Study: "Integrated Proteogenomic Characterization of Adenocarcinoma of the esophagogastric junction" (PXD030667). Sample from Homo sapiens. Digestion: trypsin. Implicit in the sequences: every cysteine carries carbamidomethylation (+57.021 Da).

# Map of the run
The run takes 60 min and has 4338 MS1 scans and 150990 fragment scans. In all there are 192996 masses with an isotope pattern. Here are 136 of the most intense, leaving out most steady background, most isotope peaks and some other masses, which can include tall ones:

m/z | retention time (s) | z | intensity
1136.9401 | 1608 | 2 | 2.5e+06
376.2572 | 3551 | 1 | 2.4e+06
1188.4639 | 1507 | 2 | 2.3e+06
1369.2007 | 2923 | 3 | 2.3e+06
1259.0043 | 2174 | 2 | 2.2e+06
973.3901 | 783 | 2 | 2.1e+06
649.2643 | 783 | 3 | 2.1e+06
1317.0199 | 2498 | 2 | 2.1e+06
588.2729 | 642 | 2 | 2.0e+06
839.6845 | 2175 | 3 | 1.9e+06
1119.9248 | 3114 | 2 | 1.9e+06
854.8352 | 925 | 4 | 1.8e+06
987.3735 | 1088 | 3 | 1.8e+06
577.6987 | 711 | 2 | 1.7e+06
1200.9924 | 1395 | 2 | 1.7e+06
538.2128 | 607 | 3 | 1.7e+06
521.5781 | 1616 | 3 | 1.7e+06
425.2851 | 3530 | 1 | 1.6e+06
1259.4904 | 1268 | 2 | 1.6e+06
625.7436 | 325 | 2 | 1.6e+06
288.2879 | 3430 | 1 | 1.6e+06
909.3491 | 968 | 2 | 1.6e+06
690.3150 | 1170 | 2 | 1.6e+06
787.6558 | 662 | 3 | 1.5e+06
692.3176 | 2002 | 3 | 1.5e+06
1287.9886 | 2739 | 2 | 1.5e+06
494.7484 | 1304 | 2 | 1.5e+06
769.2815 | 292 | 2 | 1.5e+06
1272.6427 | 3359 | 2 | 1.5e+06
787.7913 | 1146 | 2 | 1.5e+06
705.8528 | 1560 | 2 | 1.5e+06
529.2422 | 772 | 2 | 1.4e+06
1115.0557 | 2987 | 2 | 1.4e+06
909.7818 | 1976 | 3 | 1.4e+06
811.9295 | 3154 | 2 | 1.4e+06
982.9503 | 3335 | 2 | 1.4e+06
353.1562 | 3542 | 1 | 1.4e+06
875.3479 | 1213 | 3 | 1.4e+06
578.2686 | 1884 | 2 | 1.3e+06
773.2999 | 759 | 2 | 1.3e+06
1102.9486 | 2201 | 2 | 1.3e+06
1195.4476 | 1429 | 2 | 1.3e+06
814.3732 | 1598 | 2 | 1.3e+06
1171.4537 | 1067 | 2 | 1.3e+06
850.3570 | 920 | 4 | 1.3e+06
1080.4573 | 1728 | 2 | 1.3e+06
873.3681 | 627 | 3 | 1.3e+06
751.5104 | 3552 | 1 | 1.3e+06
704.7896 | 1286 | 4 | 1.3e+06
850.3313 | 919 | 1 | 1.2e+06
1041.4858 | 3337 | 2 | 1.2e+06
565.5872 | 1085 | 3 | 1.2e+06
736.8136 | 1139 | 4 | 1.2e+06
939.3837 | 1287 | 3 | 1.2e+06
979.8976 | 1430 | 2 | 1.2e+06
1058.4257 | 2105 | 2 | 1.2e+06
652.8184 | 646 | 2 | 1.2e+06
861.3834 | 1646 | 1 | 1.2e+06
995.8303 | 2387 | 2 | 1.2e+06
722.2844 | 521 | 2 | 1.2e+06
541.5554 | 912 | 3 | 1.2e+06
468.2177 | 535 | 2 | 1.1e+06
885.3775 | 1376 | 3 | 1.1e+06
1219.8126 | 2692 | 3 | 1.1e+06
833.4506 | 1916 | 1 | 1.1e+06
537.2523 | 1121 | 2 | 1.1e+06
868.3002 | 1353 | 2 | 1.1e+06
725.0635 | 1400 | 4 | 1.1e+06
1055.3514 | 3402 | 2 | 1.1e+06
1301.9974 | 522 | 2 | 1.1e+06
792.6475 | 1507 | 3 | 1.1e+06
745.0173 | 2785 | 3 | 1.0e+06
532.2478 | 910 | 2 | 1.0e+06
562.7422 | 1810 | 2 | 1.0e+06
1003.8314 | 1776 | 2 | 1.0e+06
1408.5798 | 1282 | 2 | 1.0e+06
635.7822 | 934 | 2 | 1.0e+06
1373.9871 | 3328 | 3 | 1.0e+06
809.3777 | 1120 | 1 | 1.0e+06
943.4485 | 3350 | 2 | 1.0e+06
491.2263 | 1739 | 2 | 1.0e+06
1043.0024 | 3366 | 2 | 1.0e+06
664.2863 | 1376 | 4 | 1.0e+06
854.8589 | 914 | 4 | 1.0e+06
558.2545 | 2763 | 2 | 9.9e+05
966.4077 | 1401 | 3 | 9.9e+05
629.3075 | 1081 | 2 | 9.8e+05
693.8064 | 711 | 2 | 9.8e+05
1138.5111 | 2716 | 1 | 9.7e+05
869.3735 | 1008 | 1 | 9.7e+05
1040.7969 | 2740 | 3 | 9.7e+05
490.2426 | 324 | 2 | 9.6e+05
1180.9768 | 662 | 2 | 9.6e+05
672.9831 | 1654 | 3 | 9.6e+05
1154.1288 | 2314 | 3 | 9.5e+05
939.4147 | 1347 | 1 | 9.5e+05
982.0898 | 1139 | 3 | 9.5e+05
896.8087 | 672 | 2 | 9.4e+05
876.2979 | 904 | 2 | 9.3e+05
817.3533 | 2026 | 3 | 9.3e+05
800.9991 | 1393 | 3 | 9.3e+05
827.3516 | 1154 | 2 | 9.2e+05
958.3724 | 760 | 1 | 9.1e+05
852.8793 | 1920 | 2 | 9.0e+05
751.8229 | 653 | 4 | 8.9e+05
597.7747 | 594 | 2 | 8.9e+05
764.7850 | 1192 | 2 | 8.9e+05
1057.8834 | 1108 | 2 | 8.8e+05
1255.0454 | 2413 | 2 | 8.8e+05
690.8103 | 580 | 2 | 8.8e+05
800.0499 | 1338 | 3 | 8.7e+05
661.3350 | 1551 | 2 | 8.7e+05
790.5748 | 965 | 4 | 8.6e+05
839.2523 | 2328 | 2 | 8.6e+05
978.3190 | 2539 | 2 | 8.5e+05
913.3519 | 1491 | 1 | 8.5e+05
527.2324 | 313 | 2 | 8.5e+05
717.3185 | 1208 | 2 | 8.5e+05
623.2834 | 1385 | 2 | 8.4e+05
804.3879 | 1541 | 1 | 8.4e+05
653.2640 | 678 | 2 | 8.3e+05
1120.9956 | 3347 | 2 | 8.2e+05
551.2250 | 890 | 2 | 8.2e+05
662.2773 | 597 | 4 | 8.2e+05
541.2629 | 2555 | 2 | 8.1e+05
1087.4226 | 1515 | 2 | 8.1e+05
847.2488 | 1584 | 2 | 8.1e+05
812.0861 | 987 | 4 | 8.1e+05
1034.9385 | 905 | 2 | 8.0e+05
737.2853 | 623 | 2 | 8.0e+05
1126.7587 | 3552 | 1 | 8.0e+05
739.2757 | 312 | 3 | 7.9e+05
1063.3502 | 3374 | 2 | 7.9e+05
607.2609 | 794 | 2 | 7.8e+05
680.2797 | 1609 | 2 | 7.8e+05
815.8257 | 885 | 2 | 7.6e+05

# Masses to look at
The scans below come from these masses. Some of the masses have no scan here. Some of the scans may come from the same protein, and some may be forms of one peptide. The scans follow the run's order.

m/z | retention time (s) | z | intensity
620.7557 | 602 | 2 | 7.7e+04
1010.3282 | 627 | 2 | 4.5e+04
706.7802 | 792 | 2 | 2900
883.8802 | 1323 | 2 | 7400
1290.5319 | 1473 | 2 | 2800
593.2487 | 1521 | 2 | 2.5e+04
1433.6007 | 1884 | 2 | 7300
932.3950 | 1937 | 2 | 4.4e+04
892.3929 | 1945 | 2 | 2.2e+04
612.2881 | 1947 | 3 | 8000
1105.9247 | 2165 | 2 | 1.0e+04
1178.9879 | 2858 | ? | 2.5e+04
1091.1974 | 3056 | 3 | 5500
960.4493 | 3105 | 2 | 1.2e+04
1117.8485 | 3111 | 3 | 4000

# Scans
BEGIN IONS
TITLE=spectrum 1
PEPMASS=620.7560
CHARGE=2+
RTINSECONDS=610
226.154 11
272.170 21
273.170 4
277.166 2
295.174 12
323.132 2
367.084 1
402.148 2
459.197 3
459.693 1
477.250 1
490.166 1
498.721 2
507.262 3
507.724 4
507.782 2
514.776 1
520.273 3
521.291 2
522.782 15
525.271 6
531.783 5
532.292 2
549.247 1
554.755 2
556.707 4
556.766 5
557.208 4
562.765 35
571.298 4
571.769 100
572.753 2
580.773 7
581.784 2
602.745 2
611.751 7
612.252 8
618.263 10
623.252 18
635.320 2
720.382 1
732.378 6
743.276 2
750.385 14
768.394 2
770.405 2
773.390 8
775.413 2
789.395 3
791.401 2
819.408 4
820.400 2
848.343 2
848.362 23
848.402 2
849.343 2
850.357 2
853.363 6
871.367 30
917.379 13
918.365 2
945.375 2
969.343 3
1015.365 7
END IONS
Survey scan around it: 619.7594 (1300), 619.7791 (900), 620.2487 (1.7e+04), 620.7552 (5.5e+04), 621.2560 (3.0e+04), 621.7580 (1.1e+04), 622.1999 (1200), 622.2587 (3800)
Matches:
1. KPS[Phospho]PQPSS[Phospho]PR 95%
Annotated peaks: precursor-H3PO4 2+ = 571.77, b8-H3PO4 = 871.37, y7 = 848.36, y2 = 272.17, y5 = 623.25, y7-H3PO4 = 750.39, y8-H3PO4 = 917.38, b3-H3PO4 = 295.17, b2 = 226.15, b5 = 618.26, precursor-H2O 2+ 13C = 612.25, precursor-H2O 2+ = 611.75, y8 = 1015.37, y5-H3PO4 = 525.27, y9 2+ 13C = 557.21, y9-H3PO4 2+ = 507.72, y9 2+ = 556.71, b8 = 969.34, y8-H3PO4 2+ = 459.20, PS[Phospho]PQ internal = 490.17

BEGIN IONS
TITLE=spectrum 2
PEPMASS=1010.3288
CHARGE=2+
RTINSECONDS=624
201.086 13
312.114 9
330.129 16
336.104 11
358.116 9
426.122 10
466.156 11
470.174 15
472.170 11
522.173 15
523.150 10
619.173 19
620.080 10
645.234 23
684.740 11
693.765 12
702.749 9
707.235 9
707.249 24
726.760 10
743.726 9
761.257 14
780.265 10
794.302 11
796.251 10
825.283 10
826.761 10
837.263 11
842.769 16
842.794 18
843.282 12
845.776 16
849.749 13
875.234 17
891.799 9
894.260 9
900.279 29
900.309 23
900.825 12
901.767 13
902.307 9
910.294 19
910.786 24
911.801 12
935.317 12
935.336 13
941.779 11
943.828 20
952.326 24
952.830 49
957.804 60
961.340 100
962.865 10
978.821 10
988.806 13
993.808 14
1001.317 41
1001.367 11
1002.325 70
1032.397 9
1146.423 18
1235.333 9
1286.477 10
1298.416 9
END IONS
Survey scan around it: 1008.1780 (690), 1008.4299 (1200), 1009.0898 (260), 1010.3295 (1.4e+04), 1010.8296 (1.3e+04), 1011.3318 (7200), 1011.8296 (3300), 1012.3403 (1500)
Matches:
1. EAEEGEDDRDS[Phospho]ANGEDDS 99%
Annotated peaks: precursor-H3PO4 2+ = 961.34, b17 2+ = 957.80, precursor-H2O 2+ = 1001.32, y7 = 707.25, b6 = 645.23, b16 2+ = 900.31, y6-NH3 = 619.17, y16 2+ = 910.29, b15 2+ = 842.79, b10 = 1146.42, y15 2+ = 845.78, b3 = 330.13, y5 = 522.17, y16-NH3 2+ = 901.77, b2 = 201.09, y15-NH3 2+ = 837.26, y3 = 336.10, b12-H3PO4 = 1286.48, b3-H2O = 312.11, b16-NH3 2+ = 891.80, y13-H2O 2+ = 743.73

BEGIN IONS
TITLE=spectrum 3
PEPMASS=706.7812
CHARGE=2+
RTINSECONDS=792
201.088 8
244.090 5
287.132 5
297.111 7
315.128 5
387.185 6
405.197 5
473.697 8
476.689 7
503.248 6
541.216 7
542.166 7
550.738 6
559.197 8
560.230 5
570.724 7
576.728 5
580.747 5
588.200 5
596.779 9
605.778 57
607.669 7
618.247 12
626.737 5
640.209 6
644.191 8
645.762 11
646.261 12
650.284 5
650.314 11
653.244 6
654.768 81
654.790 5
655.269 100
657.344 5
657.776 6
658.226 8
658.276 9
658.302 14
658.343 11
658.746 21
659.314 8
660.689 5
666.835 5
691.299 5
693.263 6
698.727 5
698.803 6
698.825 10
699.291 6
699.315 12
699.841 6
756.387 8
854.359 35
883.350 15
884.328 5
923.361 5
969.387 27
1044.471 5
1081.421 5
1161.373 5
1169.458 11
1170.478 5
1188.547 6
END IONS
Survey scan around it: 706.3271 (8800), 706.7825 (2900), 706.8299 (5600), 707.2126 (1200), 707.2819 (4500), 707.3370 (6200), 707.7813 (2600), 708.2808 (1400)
Matches:
1. DQAEDPASS[Phospho]PTSK 50%
2. DQAEDPASSPTS[Phospho]K 15%
3. DQAEDPAS[Phospho]SPTSK 15%
4. DQAEDPASSPT[Phospho]SK 10%
Too few site-determining ions to place the modification firmly.
Annotated peaks for the first candidate: y8 = 854.36, y9 = 969.39, y11 = 1169.46, y8-H3PO4 = 756.39, b5 = 559.20, b5-NH3 = 542.17, y9-NH3 2+ = 476.69, y11-NH3 2+ = 576.73, b3 = 315.13, b2 = 244.09, a3 = 287.13

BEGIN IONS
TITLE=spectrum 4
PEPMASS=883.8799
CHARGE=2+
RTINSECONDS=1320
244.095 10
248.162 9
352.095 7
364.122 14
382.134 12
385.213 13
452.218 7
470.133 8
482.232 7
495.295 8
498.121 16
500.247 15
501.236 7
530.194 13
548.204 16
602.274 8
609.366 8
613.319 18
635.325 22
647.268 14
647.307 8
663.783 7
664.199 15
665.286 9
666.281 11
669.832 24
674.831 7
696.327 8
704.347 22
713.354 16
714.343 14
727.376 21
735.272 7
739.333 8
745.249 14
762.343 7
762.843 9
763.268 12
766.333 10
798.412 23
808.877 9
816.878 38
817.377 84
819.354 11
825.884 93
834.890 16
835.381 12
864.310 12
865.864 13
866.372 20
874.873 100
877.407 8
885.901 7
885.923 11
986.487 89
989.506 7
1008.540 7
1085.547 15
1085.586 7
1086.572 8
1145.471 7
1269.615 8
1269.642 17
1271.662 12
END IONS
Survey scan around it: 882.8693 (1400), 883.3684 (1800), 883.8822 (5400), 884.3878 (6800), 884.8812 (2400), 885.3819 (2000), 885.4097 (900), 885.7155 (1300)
Matches:
1. ENSS[Phospho]PSVTSANLDHTK 95%
2. ENS[Phospho]SPSVTSANLDHTK 5%
Too few site-determining ions to place the modification firmly.
Annotated peaks for the first candidate: precursor-H2O 2+ = 874.87, y9 = 986.49, y13-H3PO4 2+ = 669.83, y7 = 798.41, y12 2+ = 635.33, y6 = 727.38, y5 = 613.32, y12 = 1269.64, precursor-H3PO4 2+ = 834.89, y14-H3PO4 2+ = 713.35, b4 = 498.12, y10 = 1085.55, y4 = 500.25, b6-H2O = 664.20, y3 = 385.21, b8-H2O = 864.31, b7-H2O = 763.27, y15 2+ = 819.35, b2 = 244.10, y14 2+ 13C = 762.84, y2 = 248.16, y14 2+ = 762.34, y4-H2O = 482.23

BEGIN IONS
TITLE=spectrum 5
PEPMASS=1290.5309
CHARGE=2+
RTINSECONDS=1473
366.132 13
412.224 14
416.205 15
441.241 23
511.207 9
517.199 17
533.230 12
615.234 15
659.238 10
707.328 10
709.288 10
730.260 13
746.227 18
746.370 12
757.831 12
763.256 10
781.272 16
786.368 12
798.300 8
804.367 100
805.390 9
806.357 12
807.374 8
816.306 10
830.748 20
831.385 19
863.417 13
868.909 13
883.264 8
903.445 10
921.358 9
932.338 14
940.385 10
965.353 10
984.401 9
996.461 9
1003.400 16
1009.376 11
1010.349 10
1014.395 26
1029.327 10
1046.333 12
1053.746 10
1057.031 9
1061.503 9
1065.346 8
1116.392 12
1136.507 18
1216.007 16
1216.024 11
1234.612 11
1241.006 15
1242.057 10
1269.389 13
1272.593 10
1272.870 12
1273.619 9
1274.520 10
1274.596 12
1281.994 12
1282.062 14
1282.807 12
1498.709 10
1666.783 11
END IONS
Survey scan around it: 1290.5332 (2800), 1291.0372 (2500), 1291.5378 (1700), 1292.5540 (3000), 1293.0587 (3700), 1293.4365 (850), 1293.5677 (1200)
Matches:
1. QENSSNSS[Phospho]PAPEPNSAVPSDGTEAK 85%
Annotated peaks: y8 = 804.37, b7-NH3 = 730.26, y8-H2O = 786.37, y17 = 1666.78, y7 = 707.33, y9 = 903.45, y13 = 1272.59, b8-H3PO4 = 816.31, y15 = 1498.71, b10-H3PO4 = 984.40, y11 = 1061.50, b10-NH3 = 1065.35

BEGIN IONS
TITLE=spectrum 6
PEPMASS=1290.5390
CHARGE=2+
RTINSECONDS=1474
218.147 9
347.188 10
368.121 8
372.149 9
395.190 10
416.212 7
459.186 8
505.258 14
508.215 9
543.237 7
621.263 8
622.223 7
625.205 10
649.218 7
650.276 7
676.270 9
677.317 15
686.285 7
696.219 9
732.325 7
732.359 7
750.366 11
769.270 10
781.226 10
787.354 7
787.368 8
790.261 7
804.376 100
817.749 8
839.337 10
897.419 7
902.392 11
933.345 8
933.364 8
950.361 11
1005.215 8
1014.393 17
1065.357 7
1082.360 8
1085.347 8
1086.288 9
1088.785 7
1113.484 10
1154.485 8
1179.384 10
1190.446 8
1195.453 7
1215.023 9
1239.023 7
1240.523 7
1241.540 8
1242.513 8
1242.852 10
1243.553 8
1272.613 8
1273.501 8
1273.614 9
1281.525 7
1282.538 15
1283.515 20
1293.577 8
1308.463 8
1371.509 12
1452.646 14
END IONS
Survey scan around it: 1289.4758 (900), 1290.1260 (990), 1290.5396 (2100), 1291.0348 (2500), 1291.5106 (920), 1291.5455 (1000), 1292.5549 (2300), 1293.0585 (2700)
Matches:
1. QENSSNSS[Phospho]PAPEPNSAVPSDGTEAK 55%
2. QENSSNS[Phospho]SPAPEPNSAVPSDGTEAK 15%
3. QENSS[Phospho]NSSPAPEPNSAVPSDGTEAK 10%
4. QENS[Phospho]SNSSPAPEPNSAVPSDGTEAK 5%
Too few site-determining ions to place the modification firmly.
Annotated peaks for the first candidate: y8 = 804.38, y5 = 505.26, PAPE internal = 395.19, y3 = 347.19, b3 = 372.15, y2 = 218.15, y13 13C = 1273.61, y13 = 1272.61, b10 = 1082.36, b4 = 459.19, precursor-H3PO4 2+ = 1241.54, b12 = 1308.46, precursor-H2O 2+ = 1281.53, y8-NH3 = 787.35, b10-NH3 = 1065.36

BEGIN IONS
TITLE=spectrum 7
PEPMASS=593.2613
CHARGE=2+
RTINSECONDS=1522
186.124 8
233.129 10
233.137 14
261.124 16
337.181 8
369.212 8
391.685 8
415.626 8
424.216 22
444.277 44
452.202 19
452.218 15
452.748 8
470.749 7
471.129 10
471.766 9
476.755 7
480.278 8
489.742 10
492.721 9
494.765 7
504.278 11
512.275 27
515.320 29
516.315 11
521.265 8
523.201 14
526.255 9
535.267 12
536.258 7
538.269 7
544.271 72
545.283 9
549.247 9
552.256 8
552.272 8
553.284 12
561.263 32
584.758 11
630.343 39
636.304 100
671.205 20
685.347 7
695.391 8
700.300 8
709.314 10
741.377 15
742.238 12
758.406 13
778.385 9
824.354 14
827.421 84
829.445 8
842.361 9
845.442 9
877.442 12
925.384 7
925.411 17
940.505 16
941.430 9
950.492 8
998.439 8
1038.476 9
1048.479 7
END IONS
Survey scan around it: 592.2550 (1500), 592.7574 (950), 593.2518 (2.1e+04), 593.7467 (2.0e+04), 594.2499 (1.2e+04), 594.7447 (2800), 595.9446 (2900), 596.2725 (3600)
Matches:
1. M[Oxidation]LS[Phospho]QDAPTVK 99%
Annotated peaks: y8-H3PO4 = 827.42, precursor-H3PO4 2+ = 544.27, y4 = 444.28, y6 = 630.34, precursor-CH4SO 2+ = 561.26, y5 = 515.32, b5 = 671.21, y8 = 925.41, b2 = 261.12, y9-H3PO4 = 940.51, y7-NH3 = 741.38, y7 = 758.41, b6 = 742.24, precursor-NH3 2+ = 584.76, a2 = 233.13, y9 = 1038.48, b9-H3PO4 = 941.43, b8-H3PO4 = 842.36, APTV internal = 369.21, y9-H3PO4 2+ = 470.75

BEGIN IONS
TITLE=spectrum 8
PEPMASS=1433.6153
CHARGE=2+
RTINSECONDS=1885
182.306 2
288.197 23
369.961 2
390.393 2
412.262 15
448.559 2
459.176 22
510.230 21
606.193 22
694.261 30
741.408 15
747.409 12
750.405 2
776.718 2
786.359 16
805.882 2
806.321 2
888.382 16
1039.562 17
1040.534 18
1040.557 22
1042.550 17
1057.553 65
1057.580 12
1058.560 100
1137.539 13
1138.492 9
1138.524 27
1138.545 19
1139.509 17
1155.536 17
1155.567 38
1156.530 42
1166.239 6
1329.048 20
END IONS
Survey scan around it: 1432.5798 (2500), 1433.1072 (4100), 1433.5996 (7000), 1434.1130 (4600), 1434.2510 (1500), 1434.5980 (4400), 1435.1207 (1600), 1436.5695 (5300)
Matches: unknown

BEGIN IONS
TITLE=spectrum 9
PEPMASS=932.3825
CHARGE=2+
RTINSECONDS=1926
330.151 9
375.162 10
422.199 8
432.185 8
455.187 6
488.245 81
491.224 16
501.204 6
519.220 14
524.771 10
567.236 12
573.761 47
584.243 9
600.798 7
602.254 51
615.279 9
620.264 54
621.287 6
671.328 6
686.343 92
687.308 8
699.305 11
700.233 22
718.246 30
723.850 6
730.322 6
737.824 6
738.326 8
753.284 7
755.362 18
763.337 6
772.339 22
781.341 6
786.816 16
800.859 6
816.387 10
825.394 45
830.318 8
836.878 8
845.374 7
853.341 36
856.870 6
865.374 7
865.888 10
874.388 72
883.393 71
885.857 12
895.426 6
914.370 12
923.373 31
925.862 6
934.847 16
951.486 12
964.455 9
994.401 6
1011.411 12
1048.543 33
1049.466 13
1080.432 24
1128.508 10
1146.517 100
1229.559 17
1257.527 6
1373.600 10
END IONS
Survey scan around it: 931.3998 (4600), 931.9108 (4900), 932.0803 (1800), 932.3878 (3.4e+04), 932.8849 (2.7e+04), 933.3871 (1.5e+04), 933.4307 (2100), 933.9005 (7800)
Matches:
1. FGSTGST[Phospho]PPVS[Phospho]PTPSER 85%
2. FGSTGS[Phospho]TPPVS[Phospho]PTPSER 15%
Too few site-determining ions to place the modification firmly.
Annotated peaks for the first candidate: y10 = 1146.52, y6 = 686.34, y4 = 488.25, precursor-H3PO4 2+ = 883.39, b7-H3PO4 = 620.26, y10 2+ = 573.76, y7 = 853.34, y10-H3PO4 = 1048.54, precursor-H2O 2+ = 923.37, b7 = 718.25, b11-H3PO4 = 1080.43, b7-H2O = 700.23, y7-H3PO4 = 755.36, y11-H3PO4 = 1229.56, y14 2+ = 786.82, b6-H2O = 519.22, y9 = 1049.47, b10 = 1011.41, y9-H3PO4 = 951.49, y13-H3PO4 = 1373.60, y10-H2O = 1128.51, y10-H3PO4 2+ = 524.77, b4-H2O = 375.16, y11-H3PO4 2+ = 615.28, b5-H2O = 432.19, y14-H3PO4 2+ 13C = 738.33, y13-H3PO4 2+ = 687.31, y14-H3PO4 2+ = 737.82, y15-H3PO4 2+ = 781.34

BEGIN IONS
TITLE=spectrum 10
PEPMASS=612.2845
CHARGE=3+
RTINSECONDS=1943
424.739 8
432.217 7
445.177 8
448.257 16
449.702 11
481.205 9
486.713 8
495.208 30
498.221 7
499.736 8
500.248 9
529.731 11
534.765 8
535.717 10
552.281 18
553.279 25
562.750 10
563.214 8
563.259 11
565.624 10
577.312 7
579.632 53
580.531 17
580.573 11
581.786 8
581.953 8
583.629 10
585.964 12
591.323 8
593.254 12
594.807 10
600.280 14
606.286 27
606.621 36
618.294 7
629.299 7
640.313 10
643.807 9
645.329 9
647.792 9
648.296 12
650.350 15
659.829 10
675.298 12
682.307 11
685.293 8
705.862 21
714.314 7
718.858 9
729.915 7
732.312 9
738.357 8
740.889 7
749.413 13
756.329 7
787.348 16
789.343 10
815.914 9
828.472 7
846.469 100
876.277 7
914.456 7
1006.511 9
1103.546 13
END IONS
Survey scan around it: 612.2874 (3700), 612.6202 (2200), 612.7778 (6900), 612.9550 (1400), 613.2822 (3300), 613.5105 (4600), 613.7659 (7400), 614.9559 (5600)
Matches:
1. TRS[Phospho]LHGPCPVTTFGPK 65%
2. T[Phospho]RSLHGPCPVTTFGPK 30%
Too few site-determining ions to place the modification firmly.
Annotated peaks for the first candidate: y8 = 846.47, precursor-H3PO4 3+ = 579.63, precursor-NH3 3+ = 606.62, b8 2+ = 495.21, precursor-H2O 3+ = 606.29, y13 2+ = 705.86, y10 2+ = 552.28, y4 = 448.26, b14-H2O 2+ = 787.35, y6 = 650.35, y10 = 1103.55, y7 = 749.41, b10 2+ = 593.25, b5 = 675.30, b11-H3PO4 2+ = 594.81, y12-H2O 2+ = 640.31, b13-H3PO4 2+ = 718.86, y9 = 1006.51, b6 = 732.31, b12-H3PO4 2+ = 645.33, y8-H2O = 828.47, b6-H2O = 714.31, b5-H3PO4 = 577.31

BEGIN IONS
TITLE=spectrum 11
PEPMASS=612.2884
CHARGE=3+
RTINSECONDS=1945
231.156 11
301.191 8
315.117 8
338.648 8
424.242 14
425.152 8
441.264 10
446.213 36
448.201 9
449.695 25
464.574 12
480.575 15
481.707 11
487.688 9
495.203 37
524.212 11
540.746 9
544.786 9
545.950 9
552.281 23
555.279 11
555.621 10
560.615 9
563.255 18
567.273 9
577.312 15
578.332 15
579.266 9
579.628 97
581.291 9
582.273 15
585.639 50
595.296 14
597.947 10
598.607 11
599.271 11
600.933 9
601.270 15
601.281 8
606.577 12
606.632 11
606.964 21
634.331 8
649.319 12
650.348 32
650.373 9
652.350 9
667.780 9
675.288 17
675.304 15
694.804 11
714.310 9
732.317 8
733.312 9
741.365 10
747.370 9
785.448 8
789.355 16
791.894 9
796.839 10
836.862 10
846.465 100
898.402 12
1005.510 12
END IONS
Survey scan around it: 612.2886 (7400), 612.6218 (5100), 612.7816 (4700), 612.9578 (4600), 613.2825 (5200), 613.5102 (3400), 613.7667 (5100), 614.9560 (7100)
Matches:
1. TRS[Phospho]LHGPCPVTTFGPK 80%
2. T[Phospho]RSLHGPCPVTTFGPK 20%
Too few site-determining ions to place the modification firmly.
Annotated peaks for the first candidate: y8 = 846.47, precursor-H3PO4 3+ = 579.63, b8 2+ = 495.20, b8-H3PO4 2+ = 446.21, y6 = 650.35, y10 2+ = 552.28, y14 2+ = 789.36, b5-H3PO4 = 577.31, b5 = 675.30, y12 2+ = 649.32, b14-H3PO4 2+ = 747.37, b6-H2O = 714.31, b3 = 425.15, b6 = 732.32, y3 = 301.19, b6-H3PO4 = 634.33

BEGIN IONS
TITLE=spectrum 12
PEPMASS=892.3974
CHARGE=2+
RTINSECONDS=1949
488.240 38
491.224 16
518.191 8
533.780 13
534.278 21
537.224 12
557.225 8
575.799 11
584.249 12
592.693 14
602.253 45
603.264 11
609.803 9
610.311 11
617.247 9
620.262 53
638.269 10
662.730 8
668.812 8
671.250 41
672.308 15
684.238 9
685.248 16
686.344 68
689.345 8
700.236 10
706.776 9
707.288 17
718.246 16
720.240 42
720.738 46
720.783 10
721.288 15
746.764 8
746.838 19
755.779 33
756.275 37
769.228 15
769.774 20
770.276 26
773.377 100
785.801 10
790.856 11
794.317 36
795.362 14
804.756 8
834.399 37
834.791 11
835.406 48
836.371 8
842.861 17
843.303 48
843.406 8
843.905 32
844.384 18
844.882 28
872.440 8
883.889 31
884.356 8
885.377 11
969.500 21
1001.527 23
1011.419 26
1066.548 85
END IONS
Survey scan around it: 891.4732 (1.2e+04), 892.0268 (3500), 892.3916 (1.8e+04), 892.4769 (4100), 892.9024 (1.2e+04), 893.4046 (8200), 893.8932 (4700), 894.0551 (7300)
Matches:
1. FGSTGS[Phospho]TPPVSPTPSER 35%
2. FGSTGST[Phospho]PPVSPTPSER 25%
3. FGST[Phospho]GSTPPVSPTPSER 20%
4. FGS[Phospho]TGSTPPVSPTPSER 10%
Too few site-determining ions to place the modification firmly.
Annotated peaks for the first candidate: y7 = 773.38, y10 = 1066.55, y6 = 686.34, b7-H3PO4 = 620.26, y4 = 488.24, precursor-NH3 2+ = 883.89, b10 = 1011.42, y9 = 969.50, y14 2+ = 746.84, b7 = 718.25, y10 2+ = 533.78, y11-NH3 2+ = 575.80, b7-H2O = 700.24, y8 = 872.44, precursor-H3PO4 2+ = 843.41

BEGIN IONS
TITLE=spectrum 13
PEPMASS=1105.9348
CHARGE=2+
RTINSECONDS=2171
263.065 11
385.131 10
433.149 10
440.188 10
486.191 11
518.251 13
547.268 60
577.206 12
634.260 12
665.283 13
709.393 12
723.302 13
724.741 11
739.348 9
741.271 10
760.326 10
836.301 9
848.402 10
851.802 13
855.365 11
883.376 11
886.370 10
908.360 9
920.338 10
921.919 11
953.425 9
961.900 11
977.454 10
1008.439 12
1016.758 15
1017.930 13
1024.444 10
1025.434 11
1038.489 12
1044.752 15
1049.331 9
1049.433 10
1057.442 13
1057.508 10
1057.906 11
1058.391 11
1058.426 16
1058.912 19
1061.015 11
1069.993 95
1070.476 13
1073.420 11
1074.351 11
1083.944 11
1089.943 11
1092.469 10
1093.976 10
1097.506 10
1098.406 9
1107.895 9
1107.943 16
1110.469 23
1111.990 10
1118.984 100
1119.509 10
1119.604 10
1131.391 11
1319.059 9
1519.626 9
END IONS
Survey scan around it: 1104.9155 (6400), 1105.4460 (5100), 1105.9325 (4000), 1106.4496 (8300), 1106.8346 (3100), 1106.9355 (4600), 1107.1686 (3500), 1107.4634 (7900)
Matches:
1. M[Oxidation]DIETNDTFS[Phospho]DEAVPESSK 35%
2. M[Oxidation]DIETNDT[Phospho]FSDEAVPESSK 15%
3. M[Oxidation]DIET[Phospho]NDTFSDEAVPESSK 5%
Too few site-determining ions to place the modification firmly.
Annotated peaks for the first candidate: y5 = 547.27, b2 = 263.07

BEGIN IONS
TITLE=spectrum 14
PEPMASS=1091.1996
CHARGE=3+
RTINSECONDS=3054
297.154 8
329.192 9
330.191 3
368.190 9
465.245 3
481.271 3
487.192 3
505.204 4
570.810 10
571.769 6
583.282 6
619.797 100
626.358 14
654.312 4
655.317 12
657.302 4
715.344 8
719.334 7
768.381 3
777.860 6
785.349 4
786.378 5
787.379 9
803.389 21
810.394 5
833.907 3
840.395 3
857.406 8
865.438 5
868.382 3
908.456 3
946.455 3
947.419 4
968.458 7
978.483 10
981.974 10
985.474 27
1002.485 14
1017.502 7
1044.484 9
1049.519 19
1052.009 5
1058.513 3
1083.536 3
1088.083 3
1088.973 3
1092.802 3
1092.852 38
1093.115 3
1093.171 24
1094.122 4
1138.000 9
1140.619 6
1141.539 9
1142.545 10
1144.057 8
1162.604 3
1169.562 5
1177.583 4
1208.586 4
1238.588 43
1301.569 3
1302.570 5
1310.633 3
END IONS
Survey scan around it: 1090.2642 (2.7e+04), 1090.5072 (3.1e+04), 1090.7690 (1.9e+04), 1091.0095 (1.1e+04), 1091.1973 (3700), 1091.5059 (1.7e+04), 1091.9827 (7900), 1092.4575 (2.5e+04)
Matches:
1. TVCGSPLAAQPSPSAELPQAAPPPPGS[Phospho]PSLPGR 90%
Annotated peaks: y12 2+ = 619.80, y12 = 1238.59, b10 = 985.47, y16 2+ = 803.39, y6 = 626.36, y13 2+ = 655.32, y11 13C = 1142.55, y12-H3PO4 2+ = 570.81, y11 = 1141.54, AAQP internal = 368.19, y3 = 329.19, y10 = 1044.48, b7 = 715.34, y23 2+ = 1144.06, b9 = 857.41, AQP internal = 297.15, b10-NH3 = 968.46, y12-H3PO4 = 1140.62, b8 = 786.38, b12 = 1169.56, y21 2+ = 1052.01, y9 = 947.42, b5 = 505.20, b5-H2O = 487.19, PQAAP internal = 465.25

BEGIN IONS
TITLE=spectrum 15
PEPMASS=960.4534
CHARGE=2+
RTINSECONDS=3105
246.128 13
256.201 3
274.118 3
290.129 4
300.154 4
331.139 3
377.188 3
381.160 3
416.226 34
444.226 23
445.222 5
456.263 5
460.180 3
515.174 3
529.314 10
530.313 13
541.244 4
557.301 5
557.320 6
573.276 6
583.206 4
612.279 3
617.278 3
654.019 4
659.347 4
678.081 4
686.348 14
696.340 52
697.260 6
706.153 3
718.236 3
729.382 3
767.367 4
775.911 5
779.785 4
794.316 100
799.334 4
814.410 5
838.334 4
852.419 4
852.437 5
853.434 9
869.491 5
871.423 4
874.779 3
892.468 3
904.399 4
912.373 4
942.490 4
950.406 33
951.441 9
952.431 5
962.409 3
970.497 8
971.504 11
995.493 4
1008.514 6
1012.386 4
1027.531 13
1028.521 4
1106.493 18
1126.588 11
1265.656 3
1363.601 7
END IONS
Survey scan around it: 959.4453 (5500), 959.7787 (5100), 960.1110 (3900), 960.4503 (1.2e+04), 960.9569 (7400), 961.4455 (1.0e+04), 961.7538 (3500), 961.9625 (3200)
Matches:
1. CLLGIEQGVGVPGGS[Phospho]PGSR 98%
Annotated peaks: y8 = 794.32, y8-H3PO4 = 696.34, y4 = 416.23, y10 = 950.41, b4 = 444.23, y12 = 1106.49, b6 = 686.35, b10 = 1027.53, a2 = 246.13, b11 = 1126.59, a5 = 529.31, precursor-H2O 2+ = 951.44, b8-H2O = 853.43, b9 = 970.50, y14 = 1363.60, y7 = 697.26, y12-H3PO4 = 1008.51, b5 = 557.32, y10-H3PO4 = 852.44, b7 = 814.41, b8 = 871.42, y16 2+ = 767.37, GIE internal = 300.15, b2 = 274.12

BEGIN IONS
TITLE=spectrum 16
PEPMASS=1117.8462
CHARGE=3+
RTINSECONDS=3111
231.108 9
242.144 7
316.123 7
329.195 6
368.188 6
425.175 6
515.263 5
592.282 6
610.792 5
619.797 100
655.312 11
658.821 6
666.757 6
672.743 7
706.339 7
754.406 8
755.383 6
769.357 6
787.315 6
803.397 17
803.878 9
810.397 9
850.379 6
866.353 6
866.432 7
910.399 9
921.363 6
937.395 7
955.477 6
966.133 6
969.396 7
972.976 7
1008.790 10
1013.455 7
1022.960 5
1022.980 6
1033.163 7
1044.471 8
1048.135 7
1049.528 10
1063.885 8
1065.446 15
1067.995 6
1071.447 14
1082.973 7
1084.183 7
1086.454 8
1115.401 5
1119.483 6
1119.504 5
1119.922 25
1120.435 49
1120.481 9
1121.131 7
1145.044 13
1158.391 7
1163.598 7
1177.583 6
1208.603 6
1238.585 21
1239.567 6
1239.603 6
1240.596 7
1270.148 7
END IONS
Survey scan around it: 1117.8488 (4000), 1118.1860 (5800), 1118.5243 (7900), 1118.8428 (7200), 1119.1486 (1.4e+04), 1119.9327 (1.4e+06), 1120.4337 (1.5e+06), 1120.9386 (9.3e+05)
Matches:
1. TVCGS[Phospho]PLAAQPSPSAELPQAAPPPPGSPS[Phospho]LPGR 50%
2. TVCGS[Phospho]PLAAQPSPSAELPQAAPPPPGS[Phospho]PSLPGR 20%
3. T[Phospho]VCGSPLAAQPSPSAELPQAAPPPPGSPS[Phospho]LPGR 15%
4. T[Phospho]VCGSPLAAQPSPSAELPQAAPPPPGS[Phospho]PSLPGR 5%
Too few site-determining ions to place the modification firmly.
Annotated peaks for the first candidate: y12 2+ = 619.80, y12 = 1238.59, y16 2+ = 803.40, b10 = 1065.45, y13 2+ = 655.31, y16-H3PO4 2+ = 754.41, y10 = 1044.47, y6 = 706.34, b9 = 937.40, b8 = 866.35, y3 = 329.20, y8 = 850.38, y12-H2O 2+ = 610.79

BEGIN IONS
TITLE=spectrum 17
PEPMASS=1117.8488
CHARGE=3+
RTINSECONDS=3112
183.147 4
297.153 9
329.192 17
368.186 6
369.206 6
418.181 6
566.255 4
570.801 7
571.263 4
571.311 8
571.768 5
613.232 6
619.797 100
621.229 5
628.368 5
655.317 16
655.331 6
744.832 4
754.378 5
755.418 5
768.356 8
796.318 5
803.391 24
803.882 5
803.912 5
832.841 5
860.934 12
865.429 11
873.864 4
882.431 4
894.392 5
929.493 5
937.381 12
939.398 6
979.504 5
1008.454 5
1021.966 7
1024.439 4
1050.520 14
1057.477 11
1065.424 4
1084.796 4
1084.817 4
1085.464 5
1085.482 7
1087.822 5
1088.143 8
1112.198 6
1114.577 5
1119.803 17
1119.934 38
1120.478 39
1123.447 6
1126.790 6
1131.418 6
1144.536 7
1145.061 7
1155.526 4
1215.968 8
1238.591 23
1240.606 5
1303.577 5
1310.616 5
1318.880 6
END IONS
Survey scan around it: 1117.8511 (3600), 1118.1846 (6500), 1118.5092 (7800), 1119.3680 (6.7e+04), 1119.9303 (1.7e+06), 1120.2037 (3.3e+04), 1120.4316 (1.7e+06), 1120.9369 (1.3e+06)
Matches:
1. TVCGS[Phospho]PLAAQPSPSAELPQAAPPPPGS[Phospho]PSLPGR 50%
2. TVCGS[Phospho]PLAAQPSPSAELPQAAPPPPGSPS[Phospho]LPGR 20%
3. T[Phospho]VCGSPLAAQPSPSAELPQAAPPPPGS[Phospho]PSLPGR 10%
4. T[Phospho]VCGSPLAAQPSPSAELPQAAPPPPGSPS[Phospho]LPGR 5%
Too few site-determining ions to place the modification firmly.
Annotated peaks for the first candidate: y12 2+ = 619.80, y16 2+ = 803.39, y12 = 1238.59, y3 = 329.19, y13 2+ = 655.32, b9 = 937.38, AQP internal = 297.15, PPPPGS[Phospho] internal = 613.23

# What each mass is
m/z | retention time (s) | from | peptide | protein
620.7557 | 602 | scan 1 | KPS[Phospho]PQPSS[Phospho]PR | CCNK
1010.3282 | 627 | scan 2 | EAEEGEDDRDS[Phospho]ANGEDDS | HNRNPC
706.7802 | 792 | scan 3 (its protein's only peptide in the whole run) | DQAEDPASS[Phospho]PTSK (site uncertain) | TMEM132E (rests on one peptide)
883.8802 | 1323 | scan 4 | ENSS[Phospho]PSVTSANLDHTK (site uncertain) | CCNK
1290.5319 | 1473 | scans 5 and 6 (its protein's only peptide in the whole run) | QENSSNSS[Phospho]PAPEPNSAVPSDGTEAK | BCL7A (rests on one peptide)
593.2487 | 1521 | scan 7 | M[Oxidation]LS[Phospho]QDAPTVK | NBN
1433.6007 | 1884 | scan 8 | no label | -
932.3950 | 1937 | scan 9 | FGSTGST[Phospho]PPVS[Phospho]PTPSER (site uncertain) | MRTFA
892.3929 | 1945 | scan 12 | FGSTGS[Phospho]TPPVSPTPSER (site uncertain) | MRTFA
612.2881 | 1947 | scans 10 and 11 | TRS[Phospho]LHGPCPVTTFGPK (site uncertain) | NADK
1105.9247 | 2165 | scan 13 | M[Oxidation]DIETNDTFS[Phospho]DEAVPESSK (only a guess) | NBN, if the peptide is right
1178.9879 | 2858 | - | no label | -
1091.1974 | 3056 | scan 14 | TVCGSPLAAQPSPSAELPQAAPPPPGS[Phospho]PSLPGR | MRTFA
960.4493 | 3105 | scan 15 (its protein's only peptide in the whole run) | CLLGIEQGVGVPGGS[Phospho]PGSR | UNC13D (rests on one peptide)
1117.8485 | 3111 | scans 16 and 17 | TVCGS[Phospho]PLAAQPSPSAELPQAAPPPPGS[Phospho]PSLPGR (site uncertain) | MRTFA

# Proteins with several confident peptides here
- Scans 1 and 4: 2 peptides of Cyclin-K (CCNK, O75909). These scans cover residues 6-21 and 322-331 of its 580 residues.
- Scans 9, 12, 14, 16 and 17: 2 peptides of Myocardin-related transcription factor A (MRTFA, Q969V6). These scans cover residues 444-460 and 781-813 of its 931 residues.